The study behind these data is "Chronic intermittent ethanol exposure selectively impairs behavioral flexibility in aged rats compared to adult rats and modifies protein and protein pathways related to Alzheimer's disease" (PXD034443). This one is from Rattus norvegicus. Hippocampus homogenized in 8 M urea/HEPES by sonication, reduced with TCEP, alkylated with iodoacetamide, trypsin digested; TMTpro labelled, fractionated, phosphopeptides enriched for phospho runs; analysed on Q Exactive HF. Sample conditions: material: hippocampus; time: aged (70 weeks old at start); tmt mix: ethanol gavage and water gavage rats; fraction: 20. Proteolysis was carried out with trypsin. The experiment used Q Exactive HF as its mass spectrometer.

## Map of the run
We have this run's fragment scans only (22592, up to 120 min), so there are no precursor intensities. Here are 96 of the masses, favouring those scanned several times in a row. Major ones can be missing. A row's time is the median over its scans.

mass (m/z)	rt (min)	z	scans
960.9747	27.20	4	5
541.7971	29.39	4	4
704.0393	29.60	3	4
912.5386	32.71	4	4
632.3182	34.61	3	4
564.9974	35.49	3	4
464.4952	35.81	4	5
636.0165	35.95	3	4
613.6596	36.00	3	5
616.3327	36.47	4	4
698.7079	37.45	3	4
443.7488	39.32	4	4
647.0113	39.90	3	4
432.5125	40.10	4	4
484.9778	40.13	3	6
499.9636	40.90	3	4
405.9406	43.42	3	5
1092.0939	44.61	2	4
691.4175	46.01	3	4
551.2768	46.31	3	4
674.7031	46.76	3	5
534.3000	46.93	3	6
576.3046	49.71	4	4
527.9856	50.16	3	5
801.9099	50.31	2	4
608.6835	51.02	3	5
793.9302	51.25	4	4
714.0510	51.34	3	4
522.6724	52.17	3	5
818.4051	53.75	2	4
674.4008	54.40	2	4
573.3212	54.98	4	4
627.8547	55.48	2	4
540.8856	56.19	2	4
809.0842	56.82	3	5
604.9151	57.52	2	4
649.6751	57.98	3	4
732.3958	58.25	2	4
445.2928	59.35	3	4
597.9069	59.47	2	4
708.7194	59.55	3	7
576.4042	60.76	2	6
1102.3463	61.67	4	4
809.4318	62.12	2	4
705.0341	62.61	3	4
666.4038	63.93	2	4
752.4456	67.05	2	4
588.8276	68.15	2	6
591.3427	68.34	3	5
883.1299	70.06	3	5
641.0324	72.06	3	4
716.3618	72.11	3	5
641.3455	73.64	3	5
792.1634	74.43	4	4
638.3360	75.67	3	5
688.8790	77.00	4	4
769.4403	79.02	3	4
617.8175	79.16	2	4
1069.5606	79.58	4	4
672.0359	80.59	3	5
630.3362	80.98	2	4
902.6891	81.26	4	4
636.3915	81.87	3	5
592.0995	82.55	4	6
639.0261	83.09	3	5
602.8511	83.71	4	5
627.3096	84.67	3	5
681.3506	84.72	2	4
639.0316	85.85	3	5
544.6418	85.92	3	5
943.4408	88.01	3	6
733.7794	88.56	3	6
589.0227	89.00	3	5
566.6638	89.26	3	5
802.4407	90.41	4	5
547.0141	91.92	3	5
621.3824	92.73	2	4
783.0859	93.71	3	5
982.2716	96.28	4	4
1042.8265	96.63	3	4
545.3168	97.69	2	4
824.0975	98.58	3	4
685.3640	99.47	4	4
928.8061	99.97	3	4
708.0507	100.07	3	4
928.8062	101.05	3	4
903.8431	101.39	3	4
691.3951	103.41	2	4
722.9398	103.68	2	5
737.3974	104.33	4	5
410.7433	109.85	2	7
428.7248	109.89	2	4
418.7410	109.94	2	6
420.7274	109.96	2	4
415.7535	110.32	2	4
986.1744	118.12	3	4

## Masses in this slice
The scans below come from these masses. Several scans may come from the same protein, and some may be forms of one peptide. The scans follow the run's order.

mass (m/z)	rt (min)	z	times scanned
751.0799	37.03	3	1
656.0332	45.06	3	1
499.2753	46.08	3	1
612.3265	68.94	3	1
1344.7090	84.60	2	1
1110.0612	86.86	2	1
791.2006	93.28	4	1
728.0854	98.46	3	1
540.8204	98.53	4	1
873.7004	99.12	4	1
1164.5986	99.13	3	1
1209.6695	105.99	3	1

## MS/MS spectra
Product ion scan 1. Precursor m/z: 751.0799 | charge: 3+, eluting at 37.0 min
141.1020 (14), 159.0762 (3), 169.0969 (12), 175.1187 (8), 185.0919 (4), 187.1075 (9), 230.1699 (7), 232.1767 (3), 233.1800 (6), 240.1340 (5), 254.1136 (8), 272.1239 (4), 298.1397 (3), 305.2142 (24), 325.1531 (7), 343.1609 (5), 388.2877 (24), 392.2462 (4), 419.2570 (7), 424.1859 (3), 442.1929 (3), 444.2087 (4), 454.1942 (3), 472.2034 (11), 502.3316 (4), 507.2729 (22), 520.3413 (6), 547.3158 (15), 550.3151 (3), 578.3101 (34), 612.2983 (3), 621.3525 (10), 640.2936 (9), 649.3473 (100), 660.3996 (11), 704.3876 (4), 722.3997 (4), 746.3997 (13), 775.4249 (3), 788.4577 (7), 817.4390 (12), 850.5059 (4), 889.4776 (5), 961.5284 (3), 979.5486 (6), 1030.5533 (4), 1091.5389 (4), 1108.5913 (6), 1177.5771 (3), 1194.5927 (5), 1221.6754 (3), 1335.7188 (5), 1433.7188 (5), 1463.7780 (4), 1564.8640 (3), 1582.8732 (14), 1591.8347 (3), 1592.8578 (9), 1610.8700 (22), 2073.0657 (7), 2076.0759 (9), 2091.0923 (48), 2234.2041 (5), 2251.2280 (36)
Candidates, best first: {"[TMTpro]-NQLQQNIEENK[TMTpro]ER": "90%"}
Peaks accounted for: 175.1187: y1; 305.2142: cleaved tag; 419.2570: b1; 547.3158: b2; 660.3996: b3; 788.4577: b4; 850.5059: y4; 979.5486: y5; 1030.5533: b6; 1108.5913: y6; 1221.6754: y7; 1335.7188: y8; 1463.7780: y9; 1591.8347: y10; 2251.2280: p

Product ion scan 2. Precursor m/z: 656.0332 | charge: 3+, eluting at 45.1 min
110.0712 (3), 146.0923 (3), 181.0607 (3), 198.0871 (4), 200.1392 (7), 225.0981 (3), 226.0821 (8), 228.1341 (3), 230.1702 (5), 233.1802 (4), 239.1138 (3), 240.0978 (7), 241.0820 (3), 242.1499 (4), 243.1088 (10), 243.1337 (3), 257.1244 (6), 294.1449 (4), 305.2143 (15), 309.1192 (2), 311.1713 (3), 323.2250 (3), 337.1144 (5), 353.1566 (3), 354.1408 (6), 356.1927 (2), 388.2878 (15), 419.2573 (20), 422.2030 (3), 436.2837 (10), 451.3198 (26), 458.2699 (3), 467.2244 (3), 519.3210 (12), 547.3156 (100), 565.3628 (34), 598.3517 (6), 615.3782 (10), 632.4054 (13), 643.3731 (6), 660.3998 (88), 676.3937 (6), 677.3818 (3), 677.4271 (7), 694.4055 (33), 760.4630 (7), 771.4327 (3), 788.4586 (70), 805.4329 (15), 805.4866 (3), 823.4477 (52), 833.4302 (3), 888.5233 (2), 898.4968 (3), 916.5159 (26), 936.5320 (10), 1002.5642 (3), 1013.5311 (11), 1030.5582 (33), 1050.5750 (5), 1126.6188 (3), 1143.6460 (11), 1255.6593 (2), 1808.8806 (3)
Relative to scan 1, the neutral mass is about 285.14 Da lighter. Shared peaks include scan 1's b1, b2, b3, b4 and b6. Shifted by that mass: scan 1's y4 to 565.3628 (y2 here), y5 to 694.4055 (y3 here), y6 to 823.4477 (y4 here), y7 to 936.5320 (y5 here), y8 to 1050.5750 (y6 here).
Candidates, best first: {"[TMTpro]-NQLQQNIEENK[TMTpro]": "99%"}
Peaks accounted for: 200.1392: internal-NI-CO; 228.1341: internal-NI; 242.1499: internal-QL; 243.1088: internal-QN; 243.1337: internal-IE; 257.1244: internal-QQ; 305.2143: cleaved tag; 356.1927: internal-QNI; 419.2573: b1; 451.3198: y1; 519.3210: a2; 547.3156: b2; 565.3628: y2; 632.4054: a3; 643.3731: b3-NH3; 660.3998: b3; 676.3937: y3-H2O; 677.3818: y3-NH3; 694.4055: y3; 760.4630: a4; 771.4327: b4-NH3; 788.4586: b4; 805.4329: y4-H2O; 823.4477: y4; 888.5233: a5; 916.5159: b5; 936.5320: y5; 1002.5642: a6; 1013.5311: b6-NH3; 1030.5582: b6; 1050.5750: y6; 1126.6188: b7-NH3; 1143.6460: b7; 1255.6593: b8-NH3

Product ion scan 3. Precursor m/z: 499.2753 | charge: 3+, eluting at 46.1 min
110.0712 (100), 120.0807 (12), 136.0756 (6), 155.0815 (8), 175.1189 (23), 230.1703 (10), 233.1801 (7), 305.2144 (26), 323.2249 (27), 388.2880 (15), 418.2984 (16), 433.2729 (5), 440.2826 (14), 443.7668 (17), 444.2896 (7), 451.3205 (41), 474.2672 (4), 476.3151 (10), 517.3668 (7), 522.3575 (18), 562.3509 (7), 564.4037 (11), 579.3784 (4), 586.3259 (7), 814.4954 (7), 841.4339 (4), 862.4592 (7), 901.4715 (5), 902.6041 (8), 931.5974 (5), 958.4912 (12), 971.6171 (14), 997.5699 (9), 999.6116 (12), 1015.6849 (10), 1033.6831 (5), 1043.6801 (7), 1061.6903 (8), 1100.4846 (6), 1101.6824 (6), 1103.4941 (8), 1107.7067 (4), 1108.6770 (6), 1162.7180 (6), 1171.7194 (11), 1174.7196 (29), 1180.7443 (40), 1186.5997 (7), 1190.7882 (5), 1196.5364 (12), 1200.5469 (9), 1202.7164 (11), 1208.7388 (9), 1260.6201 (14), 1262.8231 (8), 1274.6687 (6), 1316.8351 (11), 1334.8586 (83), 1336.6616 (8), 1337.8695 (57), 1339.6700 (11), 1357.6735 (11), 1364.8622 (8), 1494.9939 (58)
Candidates, best first: {"[TMTpro]-IVQM[Oxidation]TEAEVR": "90%"}
Peaks accounted for: 175.1189: y1; 305.2144: cleaved tag; 418.2984: b1; 474.2672: y4; 517.3668: b2

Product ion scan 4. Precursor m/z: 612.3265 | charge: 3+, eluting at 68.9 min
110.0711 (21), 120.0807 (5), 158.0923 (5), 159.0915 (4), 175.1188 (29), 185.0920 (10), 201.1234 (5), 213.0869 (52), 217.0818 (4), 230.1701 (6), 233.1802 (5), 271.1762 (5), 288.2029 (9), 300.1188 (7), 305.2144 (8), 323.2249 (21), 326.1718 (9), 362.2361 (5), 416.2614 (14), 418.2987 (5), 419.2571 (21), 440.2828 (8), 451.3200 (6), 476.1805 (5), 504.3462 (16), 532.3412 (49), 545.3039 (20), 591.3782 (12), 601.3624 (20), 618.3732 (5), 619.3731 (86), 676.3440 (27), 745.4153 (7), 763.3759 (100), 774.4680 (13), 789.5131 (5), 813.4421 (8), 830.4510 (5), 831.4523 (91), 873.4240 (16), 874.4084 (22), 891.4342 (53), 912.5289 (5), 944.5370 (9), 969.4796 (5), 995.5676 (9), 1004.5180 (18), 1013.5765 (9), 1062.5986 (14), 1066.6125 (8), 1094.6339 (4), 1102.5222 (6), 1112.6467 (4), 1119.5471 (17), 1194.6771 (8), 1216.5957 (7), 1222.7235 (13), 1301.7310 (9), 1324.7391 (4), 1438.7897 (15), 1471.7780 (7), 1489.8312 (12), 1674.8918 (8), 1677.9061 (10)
Candidates, best first: {"[TMTpro]-GGLSPDLQSMEQIR": "99%"}
Peaks accounted for: 158.0923: y1-NH3; 175.1188: y1; 185.0920: internal-SP; 201.1234: internal-LS; 213.0869: internal-PD; 271.1762: y2-NH3; 288.2029: y2; 300.1188: internal-SPD; 305.2144: cleaved tag; 326.1718: internal-PDL; 362.2361: b1; 416.2614: y3; 419.2571: b2; 476.1805: internal-QSME; 504.3462: a3; 532.3412: b3; 545.3039: y4; 591.3782: a4; 601.3624: b4-H2O; 619.3731: b4; 676.3440: y5; 763.3759: y6; 813.4421: b6-H2O; 831.4523: b6; 873.4240: y7-H2O; 874.4084: y7-NH3; 891.4342: y7; 944.5370: b7; 1004.5180: y8; 1102.5222: y9-NH3; 1119.5471: y9; 1216.5957: y10

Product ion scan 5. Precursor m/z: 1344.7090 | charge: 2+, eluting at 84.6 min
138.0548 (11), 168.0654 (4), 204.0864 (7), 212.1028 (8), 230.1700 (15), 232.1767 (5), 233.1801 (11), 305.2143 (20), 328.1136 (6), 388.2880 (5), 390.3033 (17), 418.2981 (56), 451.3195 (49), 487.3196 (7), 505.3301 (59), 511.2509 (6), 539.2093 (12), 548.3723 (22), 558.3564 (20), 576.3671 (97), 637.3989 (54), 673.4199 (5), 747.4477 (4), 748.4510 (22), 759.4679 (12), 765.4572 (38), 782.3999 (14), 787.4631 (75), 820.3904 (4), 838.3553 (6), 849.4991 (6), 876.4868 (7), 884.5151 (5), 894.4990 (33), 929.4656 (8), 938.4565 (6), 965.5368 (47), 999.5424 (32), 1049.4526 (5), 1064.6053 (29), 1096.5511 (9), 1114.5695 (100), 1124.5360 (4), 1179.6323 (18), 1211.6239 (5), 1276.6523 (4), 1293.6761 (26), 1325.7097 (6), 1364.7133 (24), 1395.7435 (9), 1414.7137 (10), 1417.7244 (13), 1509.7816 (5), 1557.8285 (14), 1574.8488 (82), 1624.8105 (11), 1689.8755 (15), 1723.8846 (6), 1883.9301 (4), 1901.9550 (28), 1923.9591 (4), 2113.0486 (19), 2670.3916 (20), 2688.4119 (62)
Candidates, best first: {"[TMTpro]-LSAPNPDDPLANDVAEQWK[TMTpro]": "99%"}
Peaks accounted for: 212.1028: internal-PN; 305.2143: cleaved tag; 328.1136: internal-PDD; 390.3033: a1; 418.2981: b1; 451.3195: y1; 487.3196: b2-H2O; 505.3301: b2; 511.2509: internal-PLAND; 539.2093: internal-PNPDD; 548.3723: a3; 558.3564: b3-H2O; 576.3671: b3; 637.3989: y2; 673.4199: b4; 747.4477: y3-H2O; 759.4679: a5; 765.4572: y3; 787.4631: b5; 876.4868: y4-H2O; 884.5151: b6; 894.4990: y4; 965.5368: y5; 999.5424: b7; 1064.6053: y6; 1096.5511: b8-H2O; 1114.5695: b8; 1179.6323: y7; 1211.6239: b9; 1276.6523: y8-NH3; 1293.6761: y8; 1364.7133: y9; 1395.7435: b11; 1509.7816: b12; 1557.8285: y11-NH3; 1574.8488: y11; 1624.8105: b13; 1689.8755: y12; 1723.8846: b14; 1883.9301: y14-H2O; 1901.9550: y14; 1923.9591: b16; 2113.0486: y16; 2688.4119: p

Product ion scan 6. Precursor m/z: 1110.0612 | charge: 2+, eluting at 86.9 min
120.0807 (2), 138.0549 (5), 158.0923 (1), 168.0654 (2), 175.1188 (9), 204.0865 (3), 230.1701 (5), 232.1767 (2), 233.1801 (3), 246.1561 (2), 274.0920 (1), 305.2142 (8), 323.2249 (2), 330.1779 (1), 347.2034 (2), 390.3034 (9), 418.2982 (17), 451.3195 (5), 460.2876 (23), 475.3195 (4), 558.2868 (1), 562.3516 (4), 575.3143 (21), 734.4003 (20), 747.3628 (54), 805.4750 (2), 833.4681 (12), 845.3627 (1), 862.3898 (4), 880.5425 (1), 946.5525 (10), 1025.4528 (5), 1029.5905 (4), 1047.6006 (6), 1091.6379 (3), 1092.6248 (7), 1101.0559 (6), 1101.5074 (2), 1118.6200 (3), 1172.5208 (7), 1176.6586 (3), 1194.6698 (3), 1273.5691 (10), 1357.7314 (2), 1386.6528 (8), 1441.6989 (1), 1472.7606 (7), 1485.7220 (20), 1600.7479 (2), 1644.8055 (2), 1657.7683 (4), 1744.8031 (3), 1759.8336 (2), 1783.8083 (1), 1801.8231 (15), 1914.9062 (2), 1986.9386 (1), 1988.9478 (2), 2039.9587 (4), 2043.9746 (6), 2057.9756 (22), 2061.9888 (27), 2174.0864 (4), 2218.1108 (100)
Candidates, best first: {"[TMTpro]-IGSGDVLTFYDGDDLTAR": "99%"}
Peaks accounted for: 120.0807: Imm-F; 158.0923: y1-NH3; 175.1188: y1; 246.1561: y2; 305.2142: cleaved tag; 330.1779: y3-NH3; 347.2034: y3; 390.3034: a1; 418.2982: b1; 460.2876: y4; 475.3195: b2; 558.2868: y5-NH3; 562.3516: b3; 575.3143: y5; 734.4003: b5; 747.3628: y7; 805.4750: a6; 833.4681: b6; 845.3627: y8-NH3; 862.3898: y8; 946.5525: b7; 1025.4528: y9; 1029.5905: b8-H2O; 1047.6006: b8; 1101.0559: p-H2O^2+; 1172.5208: y10; 1176.6586: b9-H2O; 1194.6698: b9; 1273.5691: y11; 1357.7314: b10; 1386.6528: y12; 1472.7606: b11; 1485.7220: y13; 1600.7479: y14; 1644.8055: b13; 1657.7683: y15; 1744.8031: y16; 1759.8336: b14; 1783.8083: y17-H2O; 1801.8231: y17

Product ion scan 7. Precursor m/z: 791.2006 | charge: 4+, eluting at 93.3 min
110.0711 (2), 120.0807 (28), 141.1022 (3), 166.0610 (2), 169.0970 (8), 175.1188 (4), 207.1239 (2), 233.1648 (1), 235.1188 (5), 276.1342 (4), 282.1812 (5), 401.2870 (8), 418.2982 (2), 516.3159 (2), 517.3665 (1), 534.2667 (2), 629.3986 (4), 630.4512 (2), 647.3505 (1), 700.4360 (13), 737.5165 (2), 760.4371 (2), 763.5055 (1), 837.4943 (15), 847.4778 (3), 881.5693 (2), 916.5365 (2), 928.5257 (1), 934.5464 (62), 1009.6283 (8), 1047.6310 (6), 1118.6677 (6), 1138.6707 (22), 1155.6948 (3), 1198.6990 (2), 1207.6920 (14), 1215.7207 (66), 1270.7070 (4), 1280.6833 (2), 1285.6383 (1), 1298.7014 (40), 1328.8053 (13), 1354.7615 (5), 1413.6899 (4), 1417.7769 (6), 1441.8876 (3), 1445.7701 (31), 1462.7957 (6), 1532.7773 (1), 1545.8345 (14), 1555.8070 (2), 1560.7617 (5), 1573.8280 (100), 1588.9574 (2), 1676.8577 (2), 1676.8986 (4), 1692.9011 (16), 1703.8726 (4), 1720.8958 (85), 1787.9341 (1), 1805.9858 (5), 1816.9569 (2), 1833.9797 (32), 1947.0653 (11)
Candidates, best first: {"[TMTpro]-K[TMTpro]GSQEC[Carbamidomethyl]FQFILPALPHAIDLLR": "99%"}
Peaks accounted for: 110.0711: Imm-H; 120.0807: Imm-F; 141.1022: internal-PA-CO; 169.0970: internal-PA; 175.1188: y1; 207.1239: internal-PH-CO; 235.1188: internal-PH; 276.1342: internal-FQ; 282.1812: internal-LPA; 401.2870: y3; 516.3159: y4; 534.2667: internal-PHAID; 629.3986: y5; 647.3505: internal-PHAIDL; 700.4360: y6; 737.5165: b1; 837.4943: y7; 881.5693: b3; 916.5365: y8-H2O; 934.5464: y8; 1009.6283: b4; 1047.6310: y9; 1118.6677: y10; 1138.6707: b5; 1198.6990: y11-NH3; 1215.7207: y11; 1270.7070: a6; 1280.6833: b6-H2O; 1298.7014: b6; 1328.8053: y12; 1417.7769: a7; 1441.8876: y13; 1445.7701: b7; 1545.8345: a8; 1555.8070: b8-H2O; 1573.8280: b8; 1588.9574: y14; 1692.9011: a9; 1703.8726: b9-NH3; 1720.8958: b9; 1805.9858: a10; 1816.9569: b10-NH3; 1833.9797: b10; 1947.0653: b11

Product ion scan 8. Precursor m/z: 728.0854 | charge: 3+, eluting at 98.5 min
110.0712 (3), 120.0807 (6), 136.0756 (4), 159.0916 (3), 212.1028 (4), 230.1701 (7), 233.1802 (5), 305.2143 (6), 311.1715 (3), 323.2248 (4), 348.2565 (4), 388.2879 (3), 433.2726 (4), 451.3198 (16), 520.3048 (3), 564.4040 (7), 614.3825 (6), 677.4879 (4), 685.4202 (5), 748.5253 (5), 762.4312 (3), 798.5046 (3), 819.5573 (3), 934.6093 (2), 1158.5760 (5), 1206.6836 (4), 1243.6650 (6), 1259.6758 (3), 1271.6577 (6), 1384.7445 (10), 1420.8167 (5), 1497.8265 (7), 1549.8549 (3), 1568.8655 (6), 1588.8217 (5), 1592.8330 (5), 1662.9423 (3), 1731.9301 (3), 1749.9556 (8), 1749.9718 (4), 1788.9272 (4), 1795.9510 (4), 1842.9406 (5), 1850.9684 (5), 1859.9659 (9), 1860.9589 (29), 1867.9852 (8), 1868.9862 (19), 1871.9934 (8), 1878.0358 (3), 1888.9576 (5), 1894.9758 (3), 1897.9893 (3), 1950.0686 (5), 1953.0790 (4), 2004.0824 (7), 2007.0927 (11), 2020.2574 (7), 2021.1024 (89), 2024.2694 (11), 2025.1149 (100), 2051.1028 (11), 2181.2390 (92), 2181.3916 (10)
Candidates, best first: unidentified

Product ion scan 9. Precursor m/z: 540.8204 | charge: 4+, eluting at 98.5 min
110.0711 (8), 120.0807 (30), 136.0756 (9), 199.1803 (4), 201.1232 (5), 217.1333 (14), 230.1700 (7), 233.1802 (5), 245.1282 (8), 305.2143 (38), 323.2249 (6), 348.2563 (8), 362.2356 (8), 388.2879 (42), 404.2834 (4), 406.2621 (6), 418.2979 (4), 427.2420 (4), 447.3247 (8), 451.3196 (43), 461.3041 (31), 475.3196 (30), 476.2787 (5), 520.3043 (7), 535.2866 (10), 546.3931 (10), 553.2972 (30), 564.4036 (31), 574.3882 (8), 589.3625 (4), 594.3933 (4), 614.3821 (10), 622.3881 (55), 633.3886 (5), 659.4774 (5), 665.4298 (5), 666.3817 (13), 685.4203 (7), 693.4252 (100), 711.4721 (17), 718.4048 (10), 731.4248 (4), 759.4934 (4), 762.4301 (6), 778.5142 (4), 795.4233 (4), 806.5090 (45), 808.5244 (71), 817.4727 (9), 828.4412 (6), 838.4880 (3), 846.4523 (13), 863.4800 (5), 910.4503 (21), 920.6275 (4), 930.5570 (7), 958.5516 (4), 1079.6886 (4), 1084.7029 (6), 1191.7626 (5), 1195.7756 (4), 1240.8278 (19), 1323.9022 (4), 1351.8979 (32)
Candidates, best first: {"[TMTpro]-QSLETIC[Carbamidomethyl]LLLAYK[TMTpro]": "90%"}
Peaks accounted for: 136.0756: Imm-Y; 305.2143: cleaved tag; 451.3196: y1; 520.3043: b2; 614.3821: y2; 633.3886: b3; 685.4203: y3; 762.4301: b4; 846.4523: b5-NH3; 863.4800: b5; 958.5516: b6-H2O

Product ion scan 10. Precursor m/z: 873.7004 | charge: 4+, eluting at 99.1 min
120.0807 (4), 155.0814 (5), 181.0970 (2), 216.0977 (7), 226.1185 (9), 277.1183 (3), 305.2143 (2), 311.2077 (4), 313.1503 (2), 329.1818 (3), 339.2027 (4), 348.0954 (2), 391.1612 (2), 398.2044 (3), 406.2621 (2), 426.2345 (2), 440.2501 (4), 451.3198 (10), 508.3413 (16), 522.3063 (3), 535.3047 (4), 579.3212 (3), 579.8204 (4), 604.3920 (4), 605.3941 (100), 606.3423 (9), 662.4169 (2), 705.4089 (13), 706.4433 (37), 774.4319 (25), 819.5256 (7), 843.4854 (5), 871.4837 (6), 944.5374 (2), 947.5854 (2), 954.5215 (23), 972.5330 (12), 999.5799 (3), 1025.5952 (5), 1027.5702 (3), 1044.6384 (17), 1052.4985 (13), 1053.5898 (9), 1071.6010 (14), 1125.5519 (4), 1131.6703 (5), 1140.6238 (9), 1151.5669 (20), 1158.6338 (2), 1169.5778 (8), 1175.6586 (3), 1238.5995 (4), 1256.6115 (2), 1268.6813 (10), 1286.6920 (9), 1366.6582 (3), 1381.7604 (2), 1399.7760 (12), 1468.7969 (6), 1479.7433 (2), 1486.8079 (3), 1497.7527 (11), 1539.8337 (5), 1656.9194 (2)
Candidates, best first: {"[TMTpro]-TEAVS[Phospho]PTVSQLSAVFENSESPGAITPGK[TMTpro]": "99%"}
Peaks accounted for: 120.0807: Imm-F; 155.0814: internal-PG; 216.0977: internal-SQ; 226.1185: internal-PGA; 277.1183: internal-FE; 305.2143: cleaved tag; 313.1503: internal-SPGA; 329.1818: internal-SQL; 339.2027: internal-PGAI; 391.1612: internal-FEN; 406.2621: b1; 440.2501: internal-PGAIT; 451.3198: y1; 508.3413: y2; 535.3047: b2; 605.3941: y3; 606.3423: b3; 705.4089: b4; 706.4433: y4; 774.4319: b5-H3PO4; 819.5256: y5; 871.4837: b6-H3PO4; 947.5854: y7; 972.5330: b7-H3PO4; 1044.6384: y8; 1052.4985: b7-H2O; 1071.6010: b8-H3PO4; 1131.6703: y9; 1151.5669: b8-H2O; 1158.6338: b9-H3PO4; 1169.5778: b8; 1238.5995: b9-H2O; 1256.6115: b9; 1286.6920: b10-H3PO4; 1366.6582: b10-H2O; 1399.7760: b11-H3PO4; 1479.7433: b11-H2O; 1486.8079: b12-H3PO4; 1497.7527: b11; 1656.9194: b14-H3PO4

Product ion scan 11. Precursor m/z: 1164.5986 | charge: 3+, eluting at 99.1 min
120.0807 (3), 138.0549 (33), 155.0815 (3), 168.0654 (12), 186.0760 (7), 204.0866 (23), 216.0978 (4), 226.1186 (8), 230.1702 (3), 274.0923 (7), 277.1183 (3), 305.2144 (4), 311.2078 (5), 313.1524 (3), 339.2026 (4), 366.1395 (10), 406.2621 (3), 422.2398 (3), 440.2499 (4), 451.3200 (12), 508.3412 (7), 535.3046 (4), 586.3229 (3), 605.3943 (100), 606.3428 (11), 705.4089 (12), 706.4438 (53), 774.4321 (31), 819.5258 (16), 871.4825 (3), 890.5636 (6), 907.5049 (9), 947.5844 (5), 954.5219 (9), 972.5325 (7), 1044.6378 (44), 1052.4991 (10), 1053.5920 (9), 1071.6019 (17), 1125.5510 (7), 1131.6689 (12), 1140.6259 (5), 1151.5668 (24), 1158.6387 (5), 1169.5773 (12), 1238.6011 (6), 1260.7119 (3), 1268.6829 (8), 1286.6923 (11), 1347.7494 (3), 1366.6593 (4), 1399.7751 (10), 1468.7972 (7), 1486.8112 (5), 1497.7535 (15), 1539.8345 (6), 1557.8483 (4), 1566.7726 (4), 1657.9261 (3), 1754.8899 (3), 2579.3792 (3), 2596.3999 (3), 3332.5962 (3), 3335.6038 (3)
The same neutral mass as scan 10, at another charge and at about the same time. The peaks in common include scan 10's y1, y2, y3, y4, y5, y7, y8 and y9.
Candidates, best first: {"[TMTpro]-TEAVS[Phospho]PTVSQLSAVFENSESPGAITPGK[TMTpro]": "99%"}
Peaks accounted for: 120.0807: Imm-F; 155.0815: internal-PG; 216.0978: internal-SQ; 226.1186: internal-PGA; 277.1183: internal-FE; 305.2144: cleaved tag; 313.1524: internal-SPGA; 339.2026: internal-PGAI; 406.2621: b1; 440.2499: internal-PGAIT; 451.3200: y1; 508.3412: y2; 535.3046: b2; 605.3943: y3; 606.3428: b3; 705.4089: b4; 706.4438: y4; 774.4321: b5-H3PO4; 819.5258: y5; 871.4825: b6-H3PO4; 890.5636: y6; 947.5844: y7; 972.5325: b7-H3PO4; 1044.6378: y8; 1052.4991: b7-H2O; 1071.6019: b8-H3PO4; 1131.6689: y9; 1151.5668: b8-H2O; 1158.6387: b9-H3PO4; 1169.5773: b8; 1238.6011: b9-H2O; 1260.7119: y10; 1286.6923: b10-H3PO4; 1347.7494: y11; 1366.6593: b10-H2O; 1399.7751: b11-H3PO4; 1486.8112: b12-H3PO4; 1497.7535: b11; 1557.8483: b13-H3PO4; 1566.7726: b12-H2O; 1754.8899: b14

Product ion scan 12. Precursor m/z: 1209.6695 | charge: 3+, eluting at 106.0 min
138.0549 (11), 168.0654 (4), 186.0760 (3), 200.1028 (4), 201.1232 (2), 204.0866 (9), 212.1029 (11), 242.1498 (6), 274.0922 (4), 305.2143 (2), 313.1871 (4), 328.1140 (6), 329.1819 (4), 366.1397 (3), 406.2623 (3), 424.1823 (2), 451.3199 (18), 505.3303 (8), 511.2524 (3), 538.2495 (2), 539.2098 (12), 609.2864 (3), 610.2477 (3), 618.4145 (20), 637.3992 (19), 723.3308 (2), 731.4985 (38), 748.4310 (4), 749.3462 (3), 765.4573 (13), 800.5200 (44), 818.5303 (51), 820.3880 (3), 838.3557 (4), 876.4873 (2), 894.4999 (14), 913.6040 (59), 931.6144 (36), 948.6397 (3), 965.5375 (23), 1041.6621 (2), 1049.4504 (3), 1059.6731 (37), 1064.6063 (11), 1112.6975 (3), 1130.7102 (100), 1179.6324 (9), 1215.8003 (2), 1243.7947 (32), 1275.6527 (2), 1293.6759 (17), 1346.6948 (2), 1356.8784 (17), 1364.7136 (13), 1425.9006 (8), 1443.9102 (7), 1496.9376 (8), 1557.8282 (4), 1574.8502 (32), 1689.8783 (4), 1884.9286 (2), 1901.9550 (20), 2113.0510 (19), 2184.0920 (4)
Against scan 5, this peptide measures about 938.58 Da heavier. Recurring here: scan 5's y6, y7, y8, y9, y11, y12, y14 and y16. Moved by the same mass: scan 5's b1 to 1356.8784 (b10 here), b2 to 1443.9102 (b11 here).
Candidates, best first: {"[TMTpro]-TVLLSIQALLSAPNPDDPLANDVAEQWK[TMTpro]": "99%"}
Peaks accounted for: 200.1028: internal-QA; 201.1232: internal-LS; 212.1029: internal-PN; 242.1498: internal-IQ; 305.2143: cleaved tag; 313.1871: internal-IQA; 328.1140: internal-PDD; 329.1819: internal-SIQ; 406.2623: b1; 424.1823: internal-PNPD; 451.3199: y1; 505.3303: b2; 511.2524: internal-PLAND; 538.2495: internal-PDDPL; 539.2098: internal-PNPDD; 609.2864: internal-PDDPLA; 618.4145: b3; 637.3992: y2; 731.4985: b4; 748.4310: y3-NH3; 765.4573: y3; 800.5200: b5-H2O; 818.5303: b5; 876.4873: y4-H2O; 894.4999: y4; 913.6040: b6-H2O; 931.6144: b6; 965.5375: y5; 1041.6621: b7-H2O; 1059.6731: b7; 1064.6063: y6; 1112.6975: b8-H2O; 1130.7102: b8; 1179.6324: y7; 1215.8003: a9; 1243.7947: b9; 1293.6759: y8; 1346.6948: y9-H2O; 1356.8784: b10; 1364.7136: y9; 1425.9006: b11-H2O; 1443.9102: b11; 1496.9376: b12-H2O; 1557.8282: y11-NH3; 1574.8502: y11; 1689.8783: y12; 1884.9286: y14-NH3; 1901.9550: y14; 2113.0510: y16; 2184.0920: y17

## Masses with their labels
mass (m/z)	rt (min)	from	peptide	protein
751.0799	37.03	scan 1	[TMTpro]-NQLQQNIEENK[TMTpro]ER	Ppp1r9a
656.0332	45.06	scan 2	[TMTpro]-NQLQQNIEENK[TMTpro]	Ppp1r9a
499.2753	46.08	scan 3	[TMTpro]-IVQM[Oxidation]TEAEVR	Ppp1cb
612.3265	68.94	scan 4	[TMTpro]-GGLSPDLQSMEQIR	Ppp1cb (or a close relative)
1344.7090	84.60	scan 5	[TMTpro]-LSAPNPDDPLANDVAEQWK[TMTpro]	Ube2n
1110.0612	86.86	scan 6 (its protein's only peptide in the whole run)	[TMTpro]-IGSGDVLTFYDGDDLTAR	Sez6 (rests on one peptide)
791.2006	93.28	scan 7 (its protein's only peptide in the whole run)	[TMTpro]-K[TMTpro]GSQEC[Carbamidomethyl]FQFILPALPHAIDLLR	Gphn (rests on one peptide)
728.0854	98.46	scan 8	unknown	-
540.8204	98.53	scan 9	[TMTpro]-QSLETIC[Carbamidomethyl]LLLAYK[TMTpro]	Ppp1cb (or a close relative)
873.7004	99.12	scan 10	[TMTpro]-TEAVS[Phospho]PTVSQLSAVFENSESPGAITPGK[TMTpro]	Ppp1r9a
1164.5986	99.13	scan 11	[TMTpro]-TEAVS[Phospho]PTVSQLSAVFENSESPGAITPGK[TMTpro]	Ppp1r9a
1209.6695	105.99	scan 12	[TMTpro]-TVLLSIQALLSAPNPDDPLANDVAEQWK[TMTpro]	Ube2n

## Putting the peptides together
- Scans 1, 2, 10 and 11: 3 peptides of Neurabin-1 (Ppp1r9a, O35867). These scans cover residues 195-222 and 717-729 of its 1095 residues.
- Scans 3, 4 and 9: 3 peptides of Serine/threonine-protein phosphatase PP1-beta catalytic subunit (Ppp1cb, P62142). These scans cover residues 26-35, 98-110 and 173-186 of its 327 residues. 2 of the peptides could also come from a close relative.
- Scans 5 and 12: 2 peptides of Ubiquitin-conjugating enzyme E2 N (Ube2n, Q9EQX9). These scans cover residues 103-130 of its 152 residues.